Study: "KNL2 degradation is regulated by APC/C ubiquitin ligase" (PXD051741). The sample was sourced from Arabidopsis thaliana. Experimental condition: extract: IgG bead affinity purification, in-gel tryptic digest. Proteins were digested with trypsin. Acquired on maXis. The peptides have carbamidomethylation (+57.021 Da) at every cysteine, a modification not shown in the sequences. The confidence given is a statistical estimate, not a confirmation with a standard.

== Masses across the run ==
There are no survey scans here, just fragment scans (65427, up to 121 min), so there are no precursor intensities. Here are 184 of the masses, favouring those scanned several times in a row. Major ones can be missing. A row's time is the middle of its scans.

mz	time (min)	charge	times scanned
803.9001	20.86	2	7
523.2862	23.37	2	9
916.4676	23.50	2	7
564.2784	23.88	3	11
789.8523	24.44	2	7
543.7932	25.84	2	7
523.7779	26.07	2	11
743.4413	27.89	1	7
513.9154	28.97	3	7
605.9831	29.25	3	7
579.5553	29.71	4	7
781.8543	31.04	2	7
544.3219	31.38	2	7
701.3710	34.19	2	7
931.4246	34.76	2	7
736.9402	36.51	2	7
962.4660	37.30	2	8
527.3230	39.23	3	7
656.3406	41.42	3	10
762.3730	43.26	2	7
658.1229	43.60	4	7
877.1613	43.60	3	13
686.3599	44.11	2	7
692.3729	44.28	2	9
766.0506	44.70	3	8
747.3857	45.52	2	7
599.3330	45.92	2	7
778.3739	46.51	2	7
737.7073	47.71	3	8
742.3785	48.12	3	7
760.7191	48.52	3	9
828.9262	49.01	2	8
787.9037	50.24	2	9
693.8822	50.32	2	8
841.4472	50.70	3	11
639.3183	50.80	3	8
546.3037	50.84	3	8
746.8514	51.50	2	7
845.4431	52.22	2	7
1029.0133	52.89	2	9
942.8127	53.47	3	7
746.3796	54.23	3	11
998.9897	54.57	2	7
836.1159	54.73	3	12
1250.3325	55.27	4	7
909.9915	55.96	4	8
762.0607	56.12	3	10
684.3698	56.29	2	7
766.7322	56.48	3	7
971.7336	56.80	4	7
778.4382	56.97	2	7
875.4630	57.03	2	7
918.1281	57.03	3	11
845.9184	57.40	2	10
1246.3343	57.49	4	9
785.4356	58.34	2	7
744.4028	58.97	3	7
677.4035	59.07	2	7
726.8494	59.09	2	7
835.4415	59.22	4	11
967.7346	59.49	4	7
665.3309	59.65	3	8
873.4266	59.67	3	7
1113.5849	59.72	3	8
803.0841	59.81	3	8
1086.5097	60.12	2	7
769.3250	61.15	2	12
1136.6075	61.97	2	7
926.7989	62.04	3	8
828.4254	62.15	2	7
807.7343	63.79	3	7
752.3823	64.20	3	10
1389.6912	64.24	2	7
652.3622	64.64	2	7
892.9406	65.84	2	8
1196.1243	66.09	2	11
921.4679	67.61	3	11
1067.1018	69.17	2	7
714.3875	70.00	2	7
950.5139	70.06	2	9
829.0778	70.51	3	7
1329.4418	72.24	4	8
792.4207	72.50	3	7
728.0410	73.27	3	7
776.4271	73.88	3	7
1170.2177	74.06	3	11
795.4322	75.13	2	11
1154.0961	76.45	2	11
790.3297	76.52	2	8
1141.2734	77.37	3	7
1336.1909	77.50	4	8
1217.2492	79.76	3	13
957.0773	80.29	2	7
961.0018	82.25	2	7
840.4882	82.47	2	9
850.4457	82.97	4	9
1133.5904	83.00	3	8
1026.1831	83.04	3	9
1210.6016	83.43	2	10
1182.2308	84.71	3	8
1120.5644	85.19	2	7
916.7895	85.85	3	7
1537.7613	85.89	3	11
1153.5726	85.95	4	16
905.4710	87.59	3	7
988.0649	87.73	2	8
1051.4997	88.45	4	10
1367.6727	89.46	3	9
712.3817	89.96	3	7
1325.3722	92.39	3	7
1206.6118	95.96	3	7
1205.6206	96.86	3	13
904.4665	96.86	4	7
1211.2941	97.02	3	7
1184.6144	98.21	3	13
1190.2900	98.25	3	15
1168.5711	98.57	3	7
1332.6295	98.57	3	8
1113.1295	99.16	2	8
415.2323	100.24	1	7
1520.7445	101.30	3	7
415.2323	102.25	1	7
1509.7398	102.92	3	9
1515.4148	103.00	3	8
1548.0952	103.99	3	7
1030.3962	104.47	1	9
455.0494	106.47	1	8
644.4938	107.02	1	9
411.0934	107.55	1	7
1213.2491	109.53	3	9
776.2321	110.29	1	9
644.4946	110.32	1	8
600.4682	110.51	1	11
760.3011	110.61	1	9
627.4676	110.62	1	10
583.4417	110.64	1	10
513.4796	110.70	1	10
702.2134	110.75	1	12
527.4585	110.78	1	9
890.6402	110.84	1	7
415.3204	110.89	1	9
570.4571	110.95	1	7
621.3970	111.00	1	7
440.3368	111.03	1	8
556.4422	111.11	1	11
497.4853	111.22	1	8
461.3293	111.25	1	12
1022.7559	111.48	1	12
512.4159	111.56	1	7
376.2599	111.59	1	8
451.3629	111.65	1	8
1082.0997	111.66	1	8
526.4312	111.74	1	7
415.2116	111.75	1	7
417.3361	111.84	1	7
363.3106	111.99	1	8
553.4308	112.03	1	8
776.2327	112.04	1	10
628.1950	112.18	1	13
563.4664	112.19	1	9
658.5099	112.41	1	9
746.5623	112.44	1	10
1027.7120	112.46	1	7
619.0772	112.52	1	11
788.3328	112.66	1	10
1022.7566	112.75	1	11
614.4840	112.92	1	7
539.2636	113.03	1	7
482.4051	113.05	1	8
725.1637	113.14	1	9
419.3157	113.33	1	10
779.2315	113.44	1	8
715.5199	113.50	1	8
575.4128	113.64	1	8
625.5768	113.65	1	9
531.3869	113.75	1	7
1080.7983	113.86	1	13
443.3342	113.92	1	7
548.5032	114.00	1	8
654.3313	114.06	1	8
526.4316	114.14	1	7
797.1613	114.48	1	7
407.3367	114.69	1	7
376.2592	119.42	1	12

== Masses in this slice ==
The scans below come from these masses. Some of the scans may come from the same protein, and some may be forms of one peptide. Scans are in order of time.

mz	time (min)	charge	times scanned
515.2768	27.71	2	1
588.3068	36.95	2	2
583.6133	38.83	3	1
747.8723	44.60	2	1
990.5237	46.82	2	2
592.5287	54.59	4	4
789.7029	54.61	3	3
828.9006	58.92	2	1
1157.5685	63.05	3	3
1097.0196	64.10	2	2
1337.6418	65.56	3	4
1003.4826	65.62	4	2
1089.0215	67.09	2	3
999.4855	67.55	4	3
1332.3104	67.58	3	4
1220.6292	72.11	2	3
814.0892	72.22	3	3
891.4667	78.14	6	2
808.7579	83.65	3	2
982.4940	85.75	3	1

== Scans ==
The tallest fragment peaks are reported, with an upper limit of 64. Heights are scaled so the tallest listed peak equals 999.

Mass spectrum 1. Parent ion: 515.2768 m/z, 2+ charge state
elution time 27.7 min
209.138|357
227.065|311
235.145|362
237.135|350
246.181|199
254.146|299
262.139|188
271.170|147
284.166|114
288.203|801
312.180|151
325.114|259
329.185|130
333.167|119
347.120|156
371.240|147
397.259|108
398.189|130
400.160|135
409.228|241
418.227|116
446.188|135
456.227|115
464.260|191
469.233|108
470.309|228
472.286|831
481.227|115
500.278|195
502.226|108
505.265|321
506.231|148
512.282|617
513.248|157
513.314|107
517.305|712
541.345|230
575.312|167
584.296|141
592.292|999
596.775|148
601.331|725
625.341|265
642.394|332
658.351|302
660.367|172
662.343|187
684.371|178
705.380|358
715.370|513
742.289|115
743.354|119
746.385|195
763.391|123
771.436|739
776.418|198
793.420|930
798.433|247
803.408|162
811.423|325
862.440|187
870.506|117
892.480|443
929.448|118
First choice: HVNIYDLR
ID confidence: 60%
Not ruled out: anything else, probability 40%
Protein: Mitotic checkpoint protein BUB3.1 (BUB3.1, Q9LJN8) (or a close relative), if the peptide is right
Fragment assignments: 288.203: y2; 793.420: y6; 892.480: y7; 237.135: b2; 464.260: b4; 662.343: y5-NH3; 333.167: b3-H2O; 209.138: a2

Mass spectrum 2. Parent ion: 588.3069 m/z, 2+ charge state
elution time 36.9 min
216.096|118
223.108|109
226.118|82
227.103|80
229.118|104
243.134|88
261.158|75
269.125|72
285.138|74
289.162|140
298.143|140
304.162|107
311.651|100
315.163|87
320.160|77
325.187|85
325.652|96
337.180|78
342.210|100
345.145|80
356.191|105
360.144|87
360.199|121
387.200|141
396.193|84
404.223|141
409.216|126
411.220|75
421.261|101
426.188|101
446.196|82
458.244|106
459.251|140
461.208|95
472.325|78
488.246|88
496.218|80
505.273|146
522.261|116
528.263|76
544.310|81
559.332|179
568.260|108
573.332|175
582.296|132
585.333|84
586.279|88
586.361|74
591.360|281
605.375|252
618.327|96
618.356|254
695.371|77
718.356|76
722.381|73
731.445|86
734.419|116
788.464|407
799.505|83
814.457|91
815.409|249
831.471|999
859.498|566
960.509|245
First choice: SQEPEAIFVR
ID confidence: 99%
Protein: Mitotic checkpoint protein BUB3.1 (BUB3.1, Q9LJN8)
Fragment assignments: 421.261: y3; 605.375: y5; 734.419: y6; 831.471: y7; 960.509: y8; 216.096: b2; 345.145: b3; 404.223: y3-NH3; 814.457: y7-NH3; 411.220: int(PEAI)

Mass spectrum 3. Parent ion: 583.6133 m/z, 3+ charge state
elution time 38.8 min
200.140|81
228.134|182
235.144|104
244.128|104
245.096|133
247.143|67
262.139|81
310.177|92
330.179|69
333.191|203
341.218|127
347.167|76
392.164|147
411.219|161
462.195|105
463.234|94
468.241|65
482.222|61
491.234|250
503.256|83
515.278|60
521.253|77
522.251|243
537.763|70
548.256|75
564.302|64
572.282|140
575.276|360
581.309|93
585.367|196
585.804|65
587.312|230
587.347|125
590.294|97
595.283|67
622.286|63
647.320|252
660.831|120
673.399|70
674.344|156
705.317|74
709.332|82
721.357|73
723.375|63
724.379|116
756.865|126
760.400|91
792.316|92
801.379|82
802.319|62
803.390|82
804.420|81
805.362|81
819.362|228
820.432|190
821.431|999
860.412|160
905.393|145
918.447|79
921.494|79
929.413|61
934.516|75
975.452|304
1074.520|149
First choice: FSNNSDHLLVSSWDK
ID confidence: 90%
Protein: Mitotic checkpoint protein BUB3.1 (BUB3.1, Q9LJN8) (or a close relative)
Fragment assignments: 262.139: y2; 622.286: y5; 721.357: y6; 801.379: y14++; 802.319: b7; 244.128: y2-H2O

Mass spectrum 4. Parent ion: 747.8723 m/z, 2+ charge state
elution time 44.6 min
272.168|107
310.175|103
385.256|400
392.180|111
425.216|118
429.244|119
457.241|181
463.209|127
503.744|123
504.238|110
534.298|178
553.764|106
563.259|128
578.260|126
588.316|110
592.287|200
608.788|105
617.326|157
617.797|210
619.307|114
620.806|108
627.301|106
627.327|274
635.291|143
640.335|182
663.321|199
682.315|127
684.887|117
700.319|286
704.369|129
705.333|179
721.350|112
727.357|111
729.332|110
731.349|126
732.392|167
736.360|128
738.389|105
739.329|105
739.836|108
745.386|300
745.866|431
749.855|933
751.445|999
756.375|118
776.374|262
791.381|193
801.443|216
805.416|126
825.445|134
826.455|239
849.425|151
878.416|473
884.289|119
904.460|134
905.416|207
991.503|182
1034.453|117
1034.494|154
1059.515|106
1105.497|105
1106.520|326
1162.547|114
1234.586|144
First choice: FLQDLSQACGLSR
ID confidence: 99%
Protein: Ubiquitin carboxyl-terminal hydrolase-related protein (At3g47910, F4JCR3)
Fragment assignments: 592.287: y5; 663.321: y6; 791.381: y7; 878.416: y8; 991.503: y9; 1106.520: y10; 553.764: y10++; 1234.586: y11; 617.797: y11++; 504.238: b4; 617.326: b5; 704.369: b6; 608.788: y11-H2O++

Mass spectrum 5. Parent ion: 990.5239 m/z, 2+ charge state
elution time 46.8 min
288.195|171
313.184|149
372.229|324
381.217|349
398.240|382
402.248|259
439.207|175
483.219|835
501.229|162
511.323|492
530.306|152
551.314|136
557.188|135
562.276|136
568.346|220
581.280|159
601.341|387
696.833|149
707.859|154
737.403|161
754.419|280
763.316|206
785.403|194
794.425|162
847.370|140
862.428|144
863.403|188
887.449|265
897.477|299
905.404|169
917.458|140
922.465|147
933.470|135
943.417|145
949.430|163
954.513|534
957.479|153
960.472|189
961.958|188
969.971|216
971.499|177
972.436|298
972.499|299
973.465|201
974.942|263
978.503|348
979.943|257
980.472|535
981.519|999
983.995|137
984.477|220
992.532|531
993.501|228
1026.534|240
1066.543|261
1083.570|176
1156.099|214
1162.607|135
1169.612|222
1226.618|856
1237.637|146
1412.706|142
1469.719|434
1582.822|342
First choice: QIGVIGWGSQGPAQAQNLR
ID confidence: 99%
Protein: Ketol-acid reductoisomerase, chloroplastic (At3g58610, Q05758)
Fragment assignments: 402.248: y3; 530.306: y4; 601.341: y5; 897.477: y8; 954.513: y9; 1169.612: y11; 1226.618: y12; 1412.706: y13; 1469.719: y14; 1582.822: y15; 398.240: b4; 511.323: b5; 568.346: b6; 754.419: b7; 1026.534: b10; 1083.570: b11; 381.217: b4-NH3; 551.314: b6-NH3; 737.403: b7-NH3; 794.425: b8-NH3; 1066.543: b11-NH3; 1162.607: b12-H2O; 981.519: precursor-H2O++

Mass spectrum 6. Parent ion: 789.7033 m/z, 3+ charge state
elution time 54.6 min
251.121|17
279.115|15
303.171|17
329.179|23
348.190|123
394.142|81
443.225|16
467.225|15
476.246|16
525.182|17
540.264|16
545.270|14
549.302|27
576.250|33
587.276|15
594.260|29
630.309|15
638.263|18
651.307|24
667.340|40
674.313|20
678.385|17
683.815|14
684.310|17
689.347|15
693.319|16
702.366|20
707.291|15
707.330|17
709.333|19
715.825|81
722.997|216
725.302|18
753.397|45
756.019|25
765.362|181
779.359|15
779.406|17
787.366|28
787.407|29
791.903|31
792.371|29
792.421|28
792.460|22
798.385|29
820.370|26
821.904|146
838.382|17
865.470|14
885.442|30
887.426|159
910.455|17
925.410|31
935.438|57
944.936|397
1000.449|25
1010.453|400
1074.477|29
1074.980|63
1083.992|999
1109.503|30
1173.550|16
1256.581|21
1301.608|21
First choice: TVFMDMLVEQTHHMSTFNAK
ID confidence: 99%
Protein: 110 kDa U5 small nuclear ribonucleoprotein component CLO (CLO, Q9LNC5)
Fragment assignments: 667.340: y6; 798.385: y7; 935.438: y8; 1173.550: y10; 587.276: y10++; 1301.608: y11; 651.307: y11++; 715.825: y12++; 765.362: y13++; 821.904: y14++; 887.426: y15++; 1010.453: y17++; 1083.992: y18++; 722.997: y18+++; 756.019: y19+++; 348.190: b3; 594.260: b5; 725.302: b6; 838.382: b7; 1074.980: y18-H2O++; 576.250: b5-H2O; 707.291: b6-H2O; 820.370: b7-H2O; 251.121: int(FM-CO); 279.115: int(FM); 394.142: int(FMD); 525.182: int(FMDM)

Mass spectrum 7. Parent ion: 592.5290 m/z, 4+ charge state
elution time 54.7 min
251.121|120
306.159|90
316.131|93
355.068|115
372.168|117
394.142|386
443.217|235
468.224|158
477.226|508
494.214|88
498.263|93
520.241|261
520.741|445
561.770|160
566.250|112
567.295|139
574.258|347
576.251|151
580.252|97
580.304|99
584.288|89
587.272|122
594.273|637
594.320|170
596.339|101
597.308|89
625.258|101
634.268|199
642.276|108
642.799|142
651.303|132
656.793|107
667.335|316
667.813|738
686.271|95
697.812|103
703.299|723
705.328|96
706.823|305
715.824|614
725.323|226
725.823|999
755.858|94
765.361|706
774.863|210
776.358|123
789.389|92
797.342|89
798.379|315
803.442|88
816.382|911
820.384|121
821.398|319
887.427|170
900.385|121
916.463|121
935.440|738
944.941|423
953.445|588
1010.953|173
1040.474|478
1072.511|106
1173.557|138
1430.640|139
The same neutral mass as scan 6, in a different charge state and at about the same time. The peaks in common include that scan's y7, y8, y10, y10++, y11++, y12++, y13++ and y15++.
First choice: TVFMDMLVEQTHHMSTFNAK
ID confidence: 99%
Protein: 110 kDa U5 small nuclear ribonucleoprotein component CLO (CLO, Q9LNC5)
Fragment assignments: 580.304: y5; 667.335: y6; 798.379: y7; 935.440: y8; 468.224: y8++; 1072.511: y9; 1173.557: y10; 587.272: y10++; 651.303: y11++; 1430.640: y12; 715.824: y12++; 765.361: y13++; 887.427: y15++; 944.941: b16++; 642.799: y11-NH3++; 706.823: y12-H2O++; 576.251: b5-H2O; 820.384: b7-H2O; 776.358: b13-H2O++; 394.142: int(FMD)

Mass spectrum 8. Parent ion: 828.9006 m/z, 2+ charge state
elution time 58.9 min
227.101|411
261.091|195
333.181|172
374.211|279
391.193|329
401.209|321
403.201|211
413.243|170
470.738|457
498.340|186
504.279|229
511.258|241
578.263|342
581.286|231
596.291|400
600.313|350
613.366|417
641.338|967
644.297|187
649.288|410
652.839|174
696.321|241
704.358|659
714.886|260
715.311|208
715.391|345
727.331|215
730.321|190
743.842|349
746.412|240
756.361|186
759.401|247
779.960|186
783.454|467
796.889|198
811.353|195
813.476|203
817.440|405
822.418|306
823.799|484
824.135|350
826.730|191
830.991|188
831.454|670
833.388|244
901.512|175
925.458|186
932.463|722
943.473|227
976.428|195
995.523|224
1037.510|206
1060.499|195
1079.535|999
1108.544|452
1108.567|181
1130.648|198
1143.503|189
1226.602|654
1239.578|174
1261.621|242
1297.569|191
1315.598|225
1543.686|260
First choice: VAMEFFDLSEAAQAK
ID confidence: 90%
Protein: Mitotic checkpoint protein BUB3.1 (BUB3.1, Q9LJN8)
Fragment assignments: 704.358: y7; 817.440: y8; 932.463: y9; 1079.535: y10; 1226.602: y11; 743.842: y13++; 578.263: b5

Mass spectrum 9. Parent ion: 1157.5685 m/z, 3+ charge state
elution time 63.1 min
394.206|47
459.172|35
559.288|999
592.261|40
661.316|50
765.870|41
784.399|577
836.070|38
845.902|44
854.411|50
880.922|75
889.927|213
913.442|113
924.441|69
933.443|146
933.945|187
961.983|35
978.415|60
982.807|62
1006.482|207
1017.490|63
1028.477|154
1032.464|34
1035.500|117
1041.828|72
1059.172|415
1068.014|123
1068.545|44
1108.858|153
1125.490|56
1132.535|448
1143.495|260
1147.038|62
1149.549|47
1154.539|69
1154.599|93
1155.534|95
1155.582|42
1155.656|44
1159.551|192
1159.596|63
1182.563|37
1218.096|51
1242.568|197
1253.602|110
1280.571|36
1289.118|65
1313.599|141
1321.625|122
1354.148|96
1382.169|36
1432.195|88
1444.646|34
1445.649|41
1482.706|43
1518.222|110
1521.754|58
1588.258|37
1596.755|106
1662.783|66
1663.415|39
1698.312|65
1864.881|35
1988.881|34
First choice: AEEVYGEDVETLVMDEDEQPLEQPIIKPVR
ID confidence: 50%
Not ruled out: DSNHVHELVEGVIEGETRVLAASMTMEEIFK, probability 5%; anything else, probability 45%
The fragments do not clearly separate these candidates.
Protein: 110 kDa U5 small nuclear ribonucleoprotein component CLO (CLO, Q9LNC5), if the peptide is right
Fragment assignments, assuming the first: 1068.545: y18++; 1521.754: y26++; 592.261: b5

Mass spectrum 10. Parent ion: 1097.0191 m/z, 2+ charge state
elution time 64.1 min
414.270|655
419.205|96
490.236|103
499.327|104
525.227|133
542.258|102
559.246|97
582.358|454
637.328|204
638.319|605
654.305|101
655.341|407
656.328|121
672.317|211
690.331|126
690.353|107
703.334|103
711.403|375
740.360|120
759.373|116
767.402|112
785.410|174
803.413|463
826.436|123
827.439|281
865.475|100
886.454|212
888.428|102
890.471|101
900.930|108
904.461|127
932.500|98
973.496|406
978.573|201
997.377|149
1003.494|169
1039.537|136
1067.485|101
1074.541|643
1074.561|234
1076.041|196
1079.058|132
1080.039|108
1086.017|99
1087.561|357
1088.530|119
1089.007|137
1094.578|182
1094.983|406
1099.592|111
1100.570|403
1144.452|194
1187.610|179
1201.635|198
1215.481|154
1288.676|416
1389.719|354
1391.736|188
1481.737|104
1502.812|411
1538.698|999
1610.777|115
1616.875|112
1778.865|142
First choice: EGALGNIPIIAFCDTDSPM(+15.99)R
ID confidence: 90%
Protein: Small ribosomal subunit protein uS2z (RPSaA, Q08682)
Fragment assignments: 419.205: y3; 997.377: y8; 1144.452: y9; 1215.481: y10; 1538.698: y13; 542.258: b6; 655.341: b7; 865.475: b9; 978.573: b10; 525.227: b6-NH3; 637.328: b7-H2O; 638.319: b7-NH3
Likely co-fragmented peptide: VSTDSSLLTTLTFDEPAPGLK/2 at m/z 1096.57, with 414.270: y4; 582.358: y6; 690.331: b7; 711.403: y7; 803.413: b8; 826.436: y8; 904.461: b9; 973.496: y9; 1288.676: y12; 1481.737: b14; 1502.812: y14; 1610.777: b15; 1778.865: b17

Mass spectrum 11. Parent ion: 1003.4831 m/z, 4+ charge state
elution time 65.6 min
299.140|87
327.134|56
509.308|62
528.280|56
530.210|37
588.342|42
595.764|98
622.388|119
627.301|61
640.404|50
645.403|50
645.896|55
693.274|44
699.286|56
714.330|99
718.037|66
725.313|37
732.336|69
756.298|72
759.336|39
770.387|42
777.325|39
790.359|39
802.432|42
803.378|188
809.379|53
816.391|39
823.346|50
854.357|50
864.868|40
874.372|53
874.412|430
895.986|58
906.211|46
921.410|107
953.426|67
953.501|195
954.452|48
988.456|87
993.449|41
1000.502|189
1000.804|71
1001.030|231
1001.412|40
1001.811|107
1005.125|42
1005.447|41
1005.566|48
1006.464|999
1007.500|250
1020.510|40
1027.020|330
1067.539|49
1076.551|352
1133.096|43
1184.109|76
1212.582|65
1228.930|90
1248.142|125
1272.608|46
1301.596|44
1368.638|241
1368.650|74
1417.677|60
First choice: YYPTAEEVYGEDVETLVM(+15.99)DEDEQPLEQPIIKPVR
ID confidence: 90%
Protein: 110 kDa U5 small nuclear ribonucleoprotein component CLO (CLO, Q9LNC5)
Fragment assignments: 645.403: y11++; 895.986: y15++; 953.501: y16++; 1027.020: y17++; 1076.551: y18++; 718.037: y18+++; 1133.096: y19++; 1248.142: y21++; 1228.930: y32+++; 327.134: b2; 725.313: b6; 854.357: b7; 953.426: b8; 1067.539: y18-H2O++; 299.140: a2; 627.301: int(PTAEEV)

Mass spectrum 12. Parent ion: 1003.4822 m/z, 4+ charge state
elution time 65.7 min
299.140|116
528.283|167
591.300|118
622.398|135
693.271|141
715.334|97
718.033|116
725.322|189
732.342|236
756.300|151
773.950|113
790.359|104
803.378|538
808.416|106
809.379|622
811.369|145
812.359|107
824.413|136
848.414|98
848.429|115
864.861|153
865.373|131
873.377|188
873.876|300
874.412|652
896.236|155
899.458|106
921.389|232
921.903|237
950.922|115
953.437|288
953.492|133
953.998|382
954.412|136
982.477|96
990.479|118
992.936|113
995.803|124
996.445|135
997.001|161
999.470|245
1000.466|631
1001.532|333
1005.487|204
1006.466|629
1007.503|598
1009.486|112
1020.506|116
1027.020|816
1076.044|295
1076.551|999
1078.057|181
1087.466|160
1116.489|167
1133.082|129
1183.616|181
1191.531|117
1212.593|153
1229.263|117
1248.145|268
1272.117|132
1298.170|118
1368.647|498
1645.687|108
Same precursor as scan 11 and at about the same time. Recurring here: scan 11's b6, b8, y16++, y17++, y18++, y18+++, y19++ and y21++.
First choice: YYPTAEEVYGEDVETLVM(+15.99)DEDEQPLEQPIIKPVR
ID confidence: 90%
Protein: 110 kDa U5 small nuclear ribonucleoprotein component CLO (CLO, Q9LNC5)
Fragment assignments: 773.950: y13++; 953.492: y16++; 1027.020: y17++; 1076.551: y18++; 718.033: y18+++; 1133.082: y19++; 1183.616: y20++; 1248.145: y21++; 725.322: b6; 953.437: b8; 1116.489: b9; 1645.687: b14; 299.140: a2

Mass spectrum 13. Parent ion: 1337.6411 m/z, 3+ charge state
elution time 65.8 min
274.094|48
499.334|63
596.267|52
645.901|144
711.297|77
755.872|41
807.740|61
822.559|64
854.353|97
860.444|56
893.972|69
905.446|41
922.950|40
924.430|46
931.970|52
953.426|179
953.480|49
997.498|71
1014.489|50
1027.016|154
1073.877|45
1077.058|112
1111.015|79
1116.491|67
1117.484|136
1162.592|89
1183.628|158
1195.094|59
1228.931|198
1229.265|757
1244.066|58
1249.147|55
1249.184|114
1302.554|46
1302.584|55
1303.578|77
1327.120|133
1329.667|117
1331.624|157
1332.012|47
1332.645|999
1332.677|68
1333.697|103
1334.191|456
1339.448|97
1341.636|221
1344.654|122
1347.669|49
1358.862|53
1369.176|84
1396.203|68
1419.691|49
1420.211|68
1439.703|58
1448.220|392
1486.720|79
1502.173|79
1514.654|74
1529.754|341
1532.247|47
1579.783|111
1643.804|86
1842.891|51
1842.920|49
The same neutral mass as scan 12, in a different charge state and at about the same time. Shared peaks include scan 12's b8, b9, y17++ and y20++.
First choice: YYPTAEEVYGEDVETLVM(+15.99)DEDEQPLEQPIIKPVR
ID confidence: 90%
Protein: 110 kDa U5 small nuclear ribonucleoprotein component CLO (CLO, Q9LNC5)
Fragment assignments: 499.334: y4; 822.559: y7; 1027.016: y17++; 1183.628: y20++; 1419.691: y24++; 1448.220: y25++; 1529.754: y26++; 1643.804: y28++; 1842.891: y32++; 1228.931: y32+++; 596.267: b5; 854.353: b7; 953.426: b8; 1116.491: b9; 1302.554: b11; 1439.703: y25-NH3++; 1331.624: precursor-H2O+++; 1229.265: y32+++ M+1

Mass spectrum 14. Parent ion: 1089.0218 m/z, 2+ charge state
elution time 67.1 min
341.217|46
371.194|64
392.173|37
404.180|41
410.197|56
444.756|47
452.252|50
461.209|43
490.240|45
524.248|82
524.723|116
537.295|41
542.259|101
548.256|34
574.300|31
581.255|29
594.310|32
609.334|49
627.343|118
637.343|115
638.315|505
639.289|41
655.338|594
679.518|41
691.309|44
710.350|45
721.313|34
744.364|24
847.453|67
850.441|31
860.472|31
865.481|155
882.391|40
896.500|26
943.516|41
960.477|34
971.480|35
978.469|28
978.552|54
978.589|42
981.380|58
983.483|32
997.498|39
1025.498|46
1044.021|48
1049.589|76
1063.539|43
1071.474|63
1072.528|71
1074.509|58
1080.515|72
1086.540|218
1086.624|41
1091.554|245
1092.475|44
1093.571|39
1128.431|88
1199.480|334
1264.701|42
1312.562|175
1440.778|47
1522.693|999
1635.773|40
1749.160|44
Against scan 10, the neutral mass is about 15.99 Da lighter. Shared peaks include scan 10's b6, b7, b9 and b10. Moved by the same mass: that scan's y8 to 981.380, y9 to 1128.431, y10 to 1199.480, y13 to 1522.693.
First choice: EGALGNIPIIAFCDTDSPMR
ID confidence: 90%
Protein: Small ribosomal subunit protein uS2z (RPSaA, Q08682)
Fragment assignments: 490.240: y4; 981.380: y8; 1128.431: y9; 1199.480: y10; 1312.562: y11; 1522.693: y13; 1635.773: y14; 960.477: y17++; 371.194: b4; 542.259: b6; 655.338: b7; 865.481: b9; 978.552: b10; 1049.589: b11; 410.197: b5-H2O; 524.248: b6-H2O; 637.343: b7-H2O; 638.315: b7-NH3; 847.453: b9-H2O; 627.343: a7; 1080.515: precursor-NH3++

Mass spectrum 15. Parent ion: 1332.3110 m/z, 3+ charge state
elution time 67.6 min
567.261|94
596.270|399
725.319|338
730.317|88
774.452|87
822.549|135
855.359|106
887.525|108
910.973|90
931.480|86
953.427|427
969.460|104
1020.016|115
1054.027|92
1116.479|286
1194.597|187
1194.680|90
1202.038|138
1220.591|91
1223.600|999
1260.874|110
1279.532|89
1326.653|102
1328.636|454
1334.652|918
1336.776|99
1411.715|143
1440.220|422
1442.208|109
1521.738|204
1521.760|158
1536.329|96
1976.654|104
Against scan 12, this peptide measures about 15.99 Da lighter. The peaks in common include scan 12's b6, b8 and b9.
First choice: YYPTAEEVYGEDVETLVMDEDEQPLEQPIIKPVR
ID confidence: 60%
Not ruled out: anything else, probability 40%
Protein: 110 kDa U5 small nuclear ribonucleoprotein component CLO (CLO, Q9LNC5), if the peptide is right
Fragment assignments: 822.549: y7; 1411.715: y24++; 1440.220: y25++; 1521.760: y26++; 1223.600: y32+++; 596.270: b5; 725.319: b6; 953.427: b8; 1116.479: b9; 1326.653: precursor-NH3+++

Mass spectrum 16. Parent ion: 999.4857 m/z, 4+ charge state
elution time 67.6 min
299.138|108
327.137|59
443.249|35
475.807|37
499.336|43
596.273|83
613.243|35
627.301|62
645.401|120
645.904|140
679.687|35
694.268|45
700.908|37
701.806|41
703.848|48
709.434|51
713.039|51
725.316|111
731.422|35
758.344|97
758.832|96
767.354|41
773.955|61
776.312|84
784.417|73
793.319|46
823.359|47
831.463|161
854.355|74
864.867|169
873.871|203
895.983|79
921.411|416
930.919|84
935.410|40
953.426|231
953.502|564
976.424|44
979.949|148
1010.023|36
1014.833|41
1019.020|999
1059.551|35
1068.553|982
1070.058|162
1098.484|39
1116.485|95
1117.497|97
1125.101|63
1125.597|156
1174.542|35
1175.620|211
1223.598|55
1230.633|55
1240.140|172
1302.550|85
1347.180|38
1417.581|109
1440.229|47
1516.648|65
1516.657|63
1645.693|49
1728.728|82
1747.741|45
Relative to scan 12, the neutral mass is about 15.99 Da lighter. Recurring here: that scan's b6, b8, b9, b14, y13++ and y16++. Moved by the same mass, divided by the ion's charge: that scan's y17++ to 1019.020, y18++ to 1068.553, y19++ to 1125.101, y20++ to 1175.620, y21++ to 1240.140.
First choice: YYPTAEEVYGEDVETLVMDEDEQPLEQPIIKPVR
ID confidence: 99%
Protein: 110 kDa U5 small nuclear ribonucleoprotein component CLO (CLO, Q9LNC5)
Fragment assignments: 499.336: y4; 475.807: y8++; 645.401: y11++; 709.434: y12++; 773.955: y13++; 831.463: y14++; 895.983: y15++; 953.502: y16++; 1019.020: y17++; 679.687: y17+++; 1068.553: y18++; 1125.101: y19++; 1175.620: y20++; 1240.140: y21++; 1347.180: y23++; 1440.229: y25++; 1014.833: y26+++; 1223.598: y32+++; 327.137: b2; 596.273: b5; 725.316: b6; 854.355: b7; 953.426: b8; 1116.485: b9; 1302.550: b11; 1417.581: b12; 1516.648: b13; 1645.693: b14; 700.908: y12-NH3++; 1010.023: y17-H2O++; 1059.551: y18-H2O++; 935.410: b8-H2O; 1098.484: b9-H2O; 1728.728: b15-H2O; 299.138: a2; 443.249: int(VETL); 627.301: int(PTAEEV); 645.904: y11++ M+1; 1117.497: b9 M+1; 1125.597: y19++ M+1

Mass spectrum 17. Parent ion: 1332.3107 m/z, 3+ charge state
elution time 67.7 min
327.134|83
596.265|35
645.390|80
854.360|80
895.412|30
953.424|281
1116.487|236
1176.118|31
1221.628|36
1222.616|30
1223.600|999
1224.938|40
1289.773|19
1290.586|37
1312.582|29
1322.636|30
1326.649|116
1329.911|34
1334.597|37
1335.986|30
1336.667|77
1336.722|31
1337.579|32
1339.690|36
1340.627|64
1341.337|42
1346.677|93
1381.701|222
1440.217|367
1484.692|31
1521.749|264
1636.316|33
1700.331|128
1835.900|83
The same neutral mass as scan 16, in a different charge state and at about the same time. The peaks in common include scan 16's b2, b5, b7, b8, b9, y25++ and y32+++.
First choice: YYPTAEEVYGEDVETLVMDEDEQPLEQPIIKPVR
ID confidence: 60%
Not ruled out: anything else, probability 40%
Protein: 110 kDa U5 small nuclear ribonucleoprotein component CLO (CLO, Q9LNC5), if the peptide is right
Fragment assignments: 1440.217: y25++; 1521.749: y26++; 1700.331: y29++; 1223.600: y32+++; 327.134: b2; 596.265: b5; 854.360: b7; 953.424: b8; 1116.487: b9

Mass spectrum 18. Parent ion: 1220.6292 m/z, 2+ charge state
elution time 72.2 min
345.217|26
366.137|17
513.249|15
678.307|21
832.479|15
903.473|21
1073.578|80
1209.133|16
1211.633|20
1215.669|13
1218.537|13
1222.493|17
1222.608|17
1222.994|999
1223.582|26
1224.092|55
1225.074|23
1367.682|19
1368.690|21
First choice: DQATYVSTQFLIGLM(+15.99)SNPALVR
ID confidence: 60%
Not ruled out: anything else, probability 40%
Protein: 110 kDa U5 small nuclear ribonucleoprotein component CLO (CLO, Q9LNC5), if the peptide is right
Fragment assignments: 903.473: y8; 1073.578: y10; 678.307: b6; 1367.682: b12; 1211.633: precursor-H2O++; 1368.690: b12 M+1

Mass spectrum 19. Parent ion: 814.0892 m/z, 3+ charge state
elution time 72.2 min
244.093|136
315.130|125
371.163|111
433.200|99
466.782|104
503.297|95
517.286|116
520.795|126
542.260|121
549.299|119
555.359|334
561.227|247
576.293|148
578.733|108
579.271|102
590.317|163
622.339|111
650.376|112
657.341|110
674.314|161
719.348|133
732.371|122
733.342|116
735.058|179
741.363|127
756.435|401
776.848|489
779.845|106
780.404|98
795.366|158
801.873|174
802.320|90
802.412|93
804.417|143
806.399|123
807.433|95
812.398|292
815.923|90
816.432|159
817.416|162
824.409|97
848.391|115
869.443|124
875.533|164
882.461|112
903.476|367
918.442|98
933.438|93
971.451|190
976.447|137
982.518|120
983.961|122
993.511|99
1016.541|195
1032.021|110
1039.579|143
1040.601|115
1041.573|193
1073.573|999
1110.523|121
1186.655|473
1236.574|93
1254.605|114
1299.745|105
First choice: DQATYVSTQFLIGLM(+15.99)SNPALVR
ID confidence: 90%
Protein: 110 kDa U5 small nuclear ribonucleoprotein component CLO (CLO, Q9LNC5)
Fragment assignments: 555.359: y5; 756.435: y7; 903.476: y8; 1016.541: y9; 1073.573: y10; 1186.655: y11; 1299.745: y12; 650.376: y12++; 244.093: b2; 315.130: b3; 1254.605: b11; 561.227: b5-H2O; 848.391: b8-H2O; 976.447: b9-H2O; 1236.574: b11-H2O

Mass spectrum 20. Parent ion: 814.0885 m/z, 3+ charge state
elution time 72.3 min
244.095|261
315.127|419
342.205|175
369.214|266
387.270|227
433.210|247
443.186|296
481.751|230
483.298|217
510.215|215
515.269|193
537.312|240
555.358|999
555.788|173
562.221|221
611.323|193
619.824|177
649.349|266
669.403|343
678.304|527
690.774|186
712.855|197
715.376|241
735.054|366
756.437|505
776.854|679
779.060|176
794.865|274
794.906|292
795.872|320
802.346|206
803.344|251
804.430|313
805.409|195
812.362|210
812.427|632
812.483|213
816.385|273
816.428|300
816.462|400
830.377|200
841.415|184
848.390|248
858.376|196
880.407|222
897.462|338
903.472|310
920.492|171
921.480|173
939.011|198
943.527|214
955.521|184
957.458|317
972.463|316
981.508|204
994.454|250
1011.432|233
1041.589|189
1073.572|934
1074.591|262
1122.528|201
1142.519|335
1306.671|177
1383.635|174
The same precursor as scan 19 and at about the same time. Shared peaks include that scan's b2, b3, y5, y7, y8 and y10.
First choice: DQATYVSTQFLIGLM(+15.99)SNPALVR
ID confidence: 90%
Protein: 110 kDa U5 small nuclear ribonucleoprotein component CLO (CLO, Q9LNC5)
Fragment assignments: 387.270: y3; 555.358: y5; 669.403: y6; 756.437: y7; 903.472: y8; 1073.572: y10; 244.095: b2; 315.127: b3; 678.304: b6; 994.454: b9; 562.221: b5-NH3; 848.390: b8-H2O

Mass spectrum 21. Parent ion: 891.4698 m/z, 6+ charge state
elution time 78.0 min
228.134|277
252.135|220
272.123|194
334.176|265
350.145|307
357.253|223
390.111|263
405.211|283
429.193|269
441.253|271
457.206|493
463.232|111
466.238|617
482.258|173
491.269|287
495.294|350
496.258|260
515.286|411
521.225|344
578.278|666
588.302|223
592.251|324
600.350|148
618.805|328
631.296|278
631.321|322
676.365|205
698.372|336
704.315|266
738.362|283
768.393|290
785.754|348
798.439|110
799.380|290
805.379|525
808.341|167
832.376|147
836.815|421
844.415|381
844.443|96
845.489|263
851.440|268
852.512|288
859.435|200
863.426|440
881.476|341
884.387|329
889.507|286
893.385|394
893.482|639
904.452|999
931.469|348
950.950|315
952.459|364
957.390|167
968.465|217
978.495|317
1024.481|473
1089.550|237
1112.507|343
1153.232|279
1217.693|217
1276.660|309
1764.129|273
First choice: none found

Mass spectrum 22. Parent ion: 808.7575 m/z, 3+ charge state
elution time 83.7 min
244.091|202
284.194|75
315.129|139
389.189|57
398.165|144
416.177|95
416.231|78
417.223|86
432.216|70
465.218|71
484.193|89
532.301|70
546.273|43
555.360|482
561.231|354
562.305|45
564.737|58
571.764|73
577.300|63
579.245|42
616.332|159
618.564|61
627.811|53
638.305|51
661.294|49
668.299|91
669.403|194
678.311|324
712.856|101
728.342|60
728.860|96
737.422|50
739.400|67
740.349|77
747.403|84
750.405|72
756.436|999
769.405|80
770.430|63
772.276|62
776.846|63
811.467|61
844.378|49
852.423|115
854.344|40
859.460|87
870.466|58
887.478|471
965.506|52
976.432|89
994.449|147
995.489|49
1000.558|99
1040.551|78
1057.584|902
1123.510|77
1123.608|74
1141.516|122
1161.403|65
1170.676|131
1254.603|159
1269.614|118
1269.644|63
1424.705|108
Compared with scan 20, the neutral mass is about 15.99 Da lighter. The peaks in common include scan 20's b2, b3, b6, b9, y5, y6 and y7. Moved by the same mass: scan 20's y8 to 887.478, y10 to 1057.584.
First choice: DQATYVSTQFLIGLMSNPALVR
ID confidence: 99%
Protein: 110 kDa U5 small nuclear ribonucleoprotein component CLO (CLO, Q9LNC5)
Fragment assignments: 555.360: y5; 669.403: y6; 756.436: y7; 887.478: y8; 1000.558: y9; 1057.584: y10; 1170.676: y11; 244.091: b2; 315.129: b3; 416.177: b4; 579.245: b5; 678.311: b6; 994.449: b9; 1141.516: b10; 1254.603: b11; 1424.705: b13; 1040.551: y10-NH3; 398.165: b4-H2O; 561.231: b5-H2O; 976.432: b9-H2O; 1123.510: b10-H2O; 284.194: int(LIG); 389.189: int(GLMS)
Likely co-fragmented peptide: IPVPFSPPDGDFWLLAGDWYK/3 at m/z 807.40, with 668.299: y5; 852.423: y7; 965.506: y8; 1269.614: b12

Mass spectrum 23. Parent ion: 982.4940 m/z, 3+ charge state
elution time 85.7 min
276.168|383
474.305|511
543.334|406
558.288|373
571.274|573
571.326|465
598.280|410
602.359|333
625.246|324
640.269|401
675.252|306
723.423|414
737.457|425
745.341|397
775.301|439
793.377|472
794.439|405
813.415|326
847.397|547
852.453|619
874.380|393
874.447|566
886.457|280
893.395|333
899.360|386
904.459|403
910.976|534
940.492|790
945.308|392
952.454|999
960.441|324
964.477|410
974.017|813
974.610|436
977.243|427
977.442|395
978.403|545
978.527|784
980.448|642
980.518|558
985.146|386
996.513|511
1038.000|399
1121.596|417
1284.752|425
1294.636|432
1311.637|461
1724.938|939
First choice: no peptide assigned

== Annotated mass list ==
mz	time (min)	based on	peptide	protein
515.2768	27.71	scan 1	HVNIYDLR (uncertain)	BUB3.1 (or a close relative), if the peptide is right
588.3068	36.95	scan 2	SQEPEAIFVR	BUB3.1
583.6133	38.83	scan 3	FSNNSDHLLVSSWDK	BUB3.1 (or a close relative)
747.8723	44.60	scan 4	FLQDLSQACGLSR	Ubiquitin carboxyl-terminal hydrolase-related protein (F4JCR3)
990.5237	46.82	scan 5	QIGVIGWGSQGPAQAQNLR	At3g58610
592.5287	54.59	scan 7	TVFMDMLVEQTHHMSTFNAK	CLO
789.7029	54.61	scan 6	TVFMDMLVEQTHHMSTFNAK	CLO
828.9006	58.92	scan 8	VAMEFFDLSEAAQAK	BUB3.1
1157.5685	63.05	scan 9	AEEVYGEDVETLVMDEDEQPLEQPIIKPVR (only a guess)	CLO, if the peptide is right
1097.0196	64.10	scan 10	EGALGNIPIIAFCDTDSPM(+15.99)R	RPSaA
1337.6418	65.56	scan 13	YYPTAEEVYGEDVETLVM(+15.99)DEDEQPLEQPIIKPVR	CLO
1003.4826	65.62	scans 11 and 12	YYPTAEEVYGEDVETLVM(+15.99)DEDEQPLEQPIIKPVR	CLO
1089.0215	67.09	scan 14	EGALGNIPIIAFCDTDSPMR	RPSaA
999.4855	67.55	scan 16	YYPTAEEVYGEDVETLVMDEDEQPLEQPIIKPVR	CLO
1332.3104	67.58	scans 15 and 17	YYPTAEEVYGEDVETLVMDEDEQPLEQPIIKPVR (uncertain)	CLO, if the peptide is right
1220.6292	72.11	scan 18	DQATYVSTQFLIGLM(+15.99)SNPALVR (uncertain)	CLO, if the peptide is right
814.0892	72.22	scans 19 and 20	DQATYVSTQFLIGLM(+15.99)SNPALVR	CLO
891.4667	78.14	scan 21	unassigned	-
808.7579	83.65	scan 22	DQATYVSTQFLIGLMSNPALVR	CLO
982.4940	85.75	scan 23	unassigned	-

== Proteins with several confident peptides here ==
- Scans 2, 3 and 8: 3 peptides of Mitotic checkpoint protein BUB3.1 (BUB3.1, Q9LJN8). These scans cover residues 25-39, 210-224 and 312-321 of its 340 residues. 1 of the peptides could also come from a close relative. Scan 1 may belong here too.
- Scans 6, 7, 11, 12, 13, 16, 19, 20 and 22: 3 peptides of 110 kDa U5 small nuclear ribonucleoprotein component CLO (CLO, Q9LNC5). These scans cover residues 75-108, 118-139 and 152-171 of its 987 residues. Scans 9, 15, 17 and 18 may belong here too.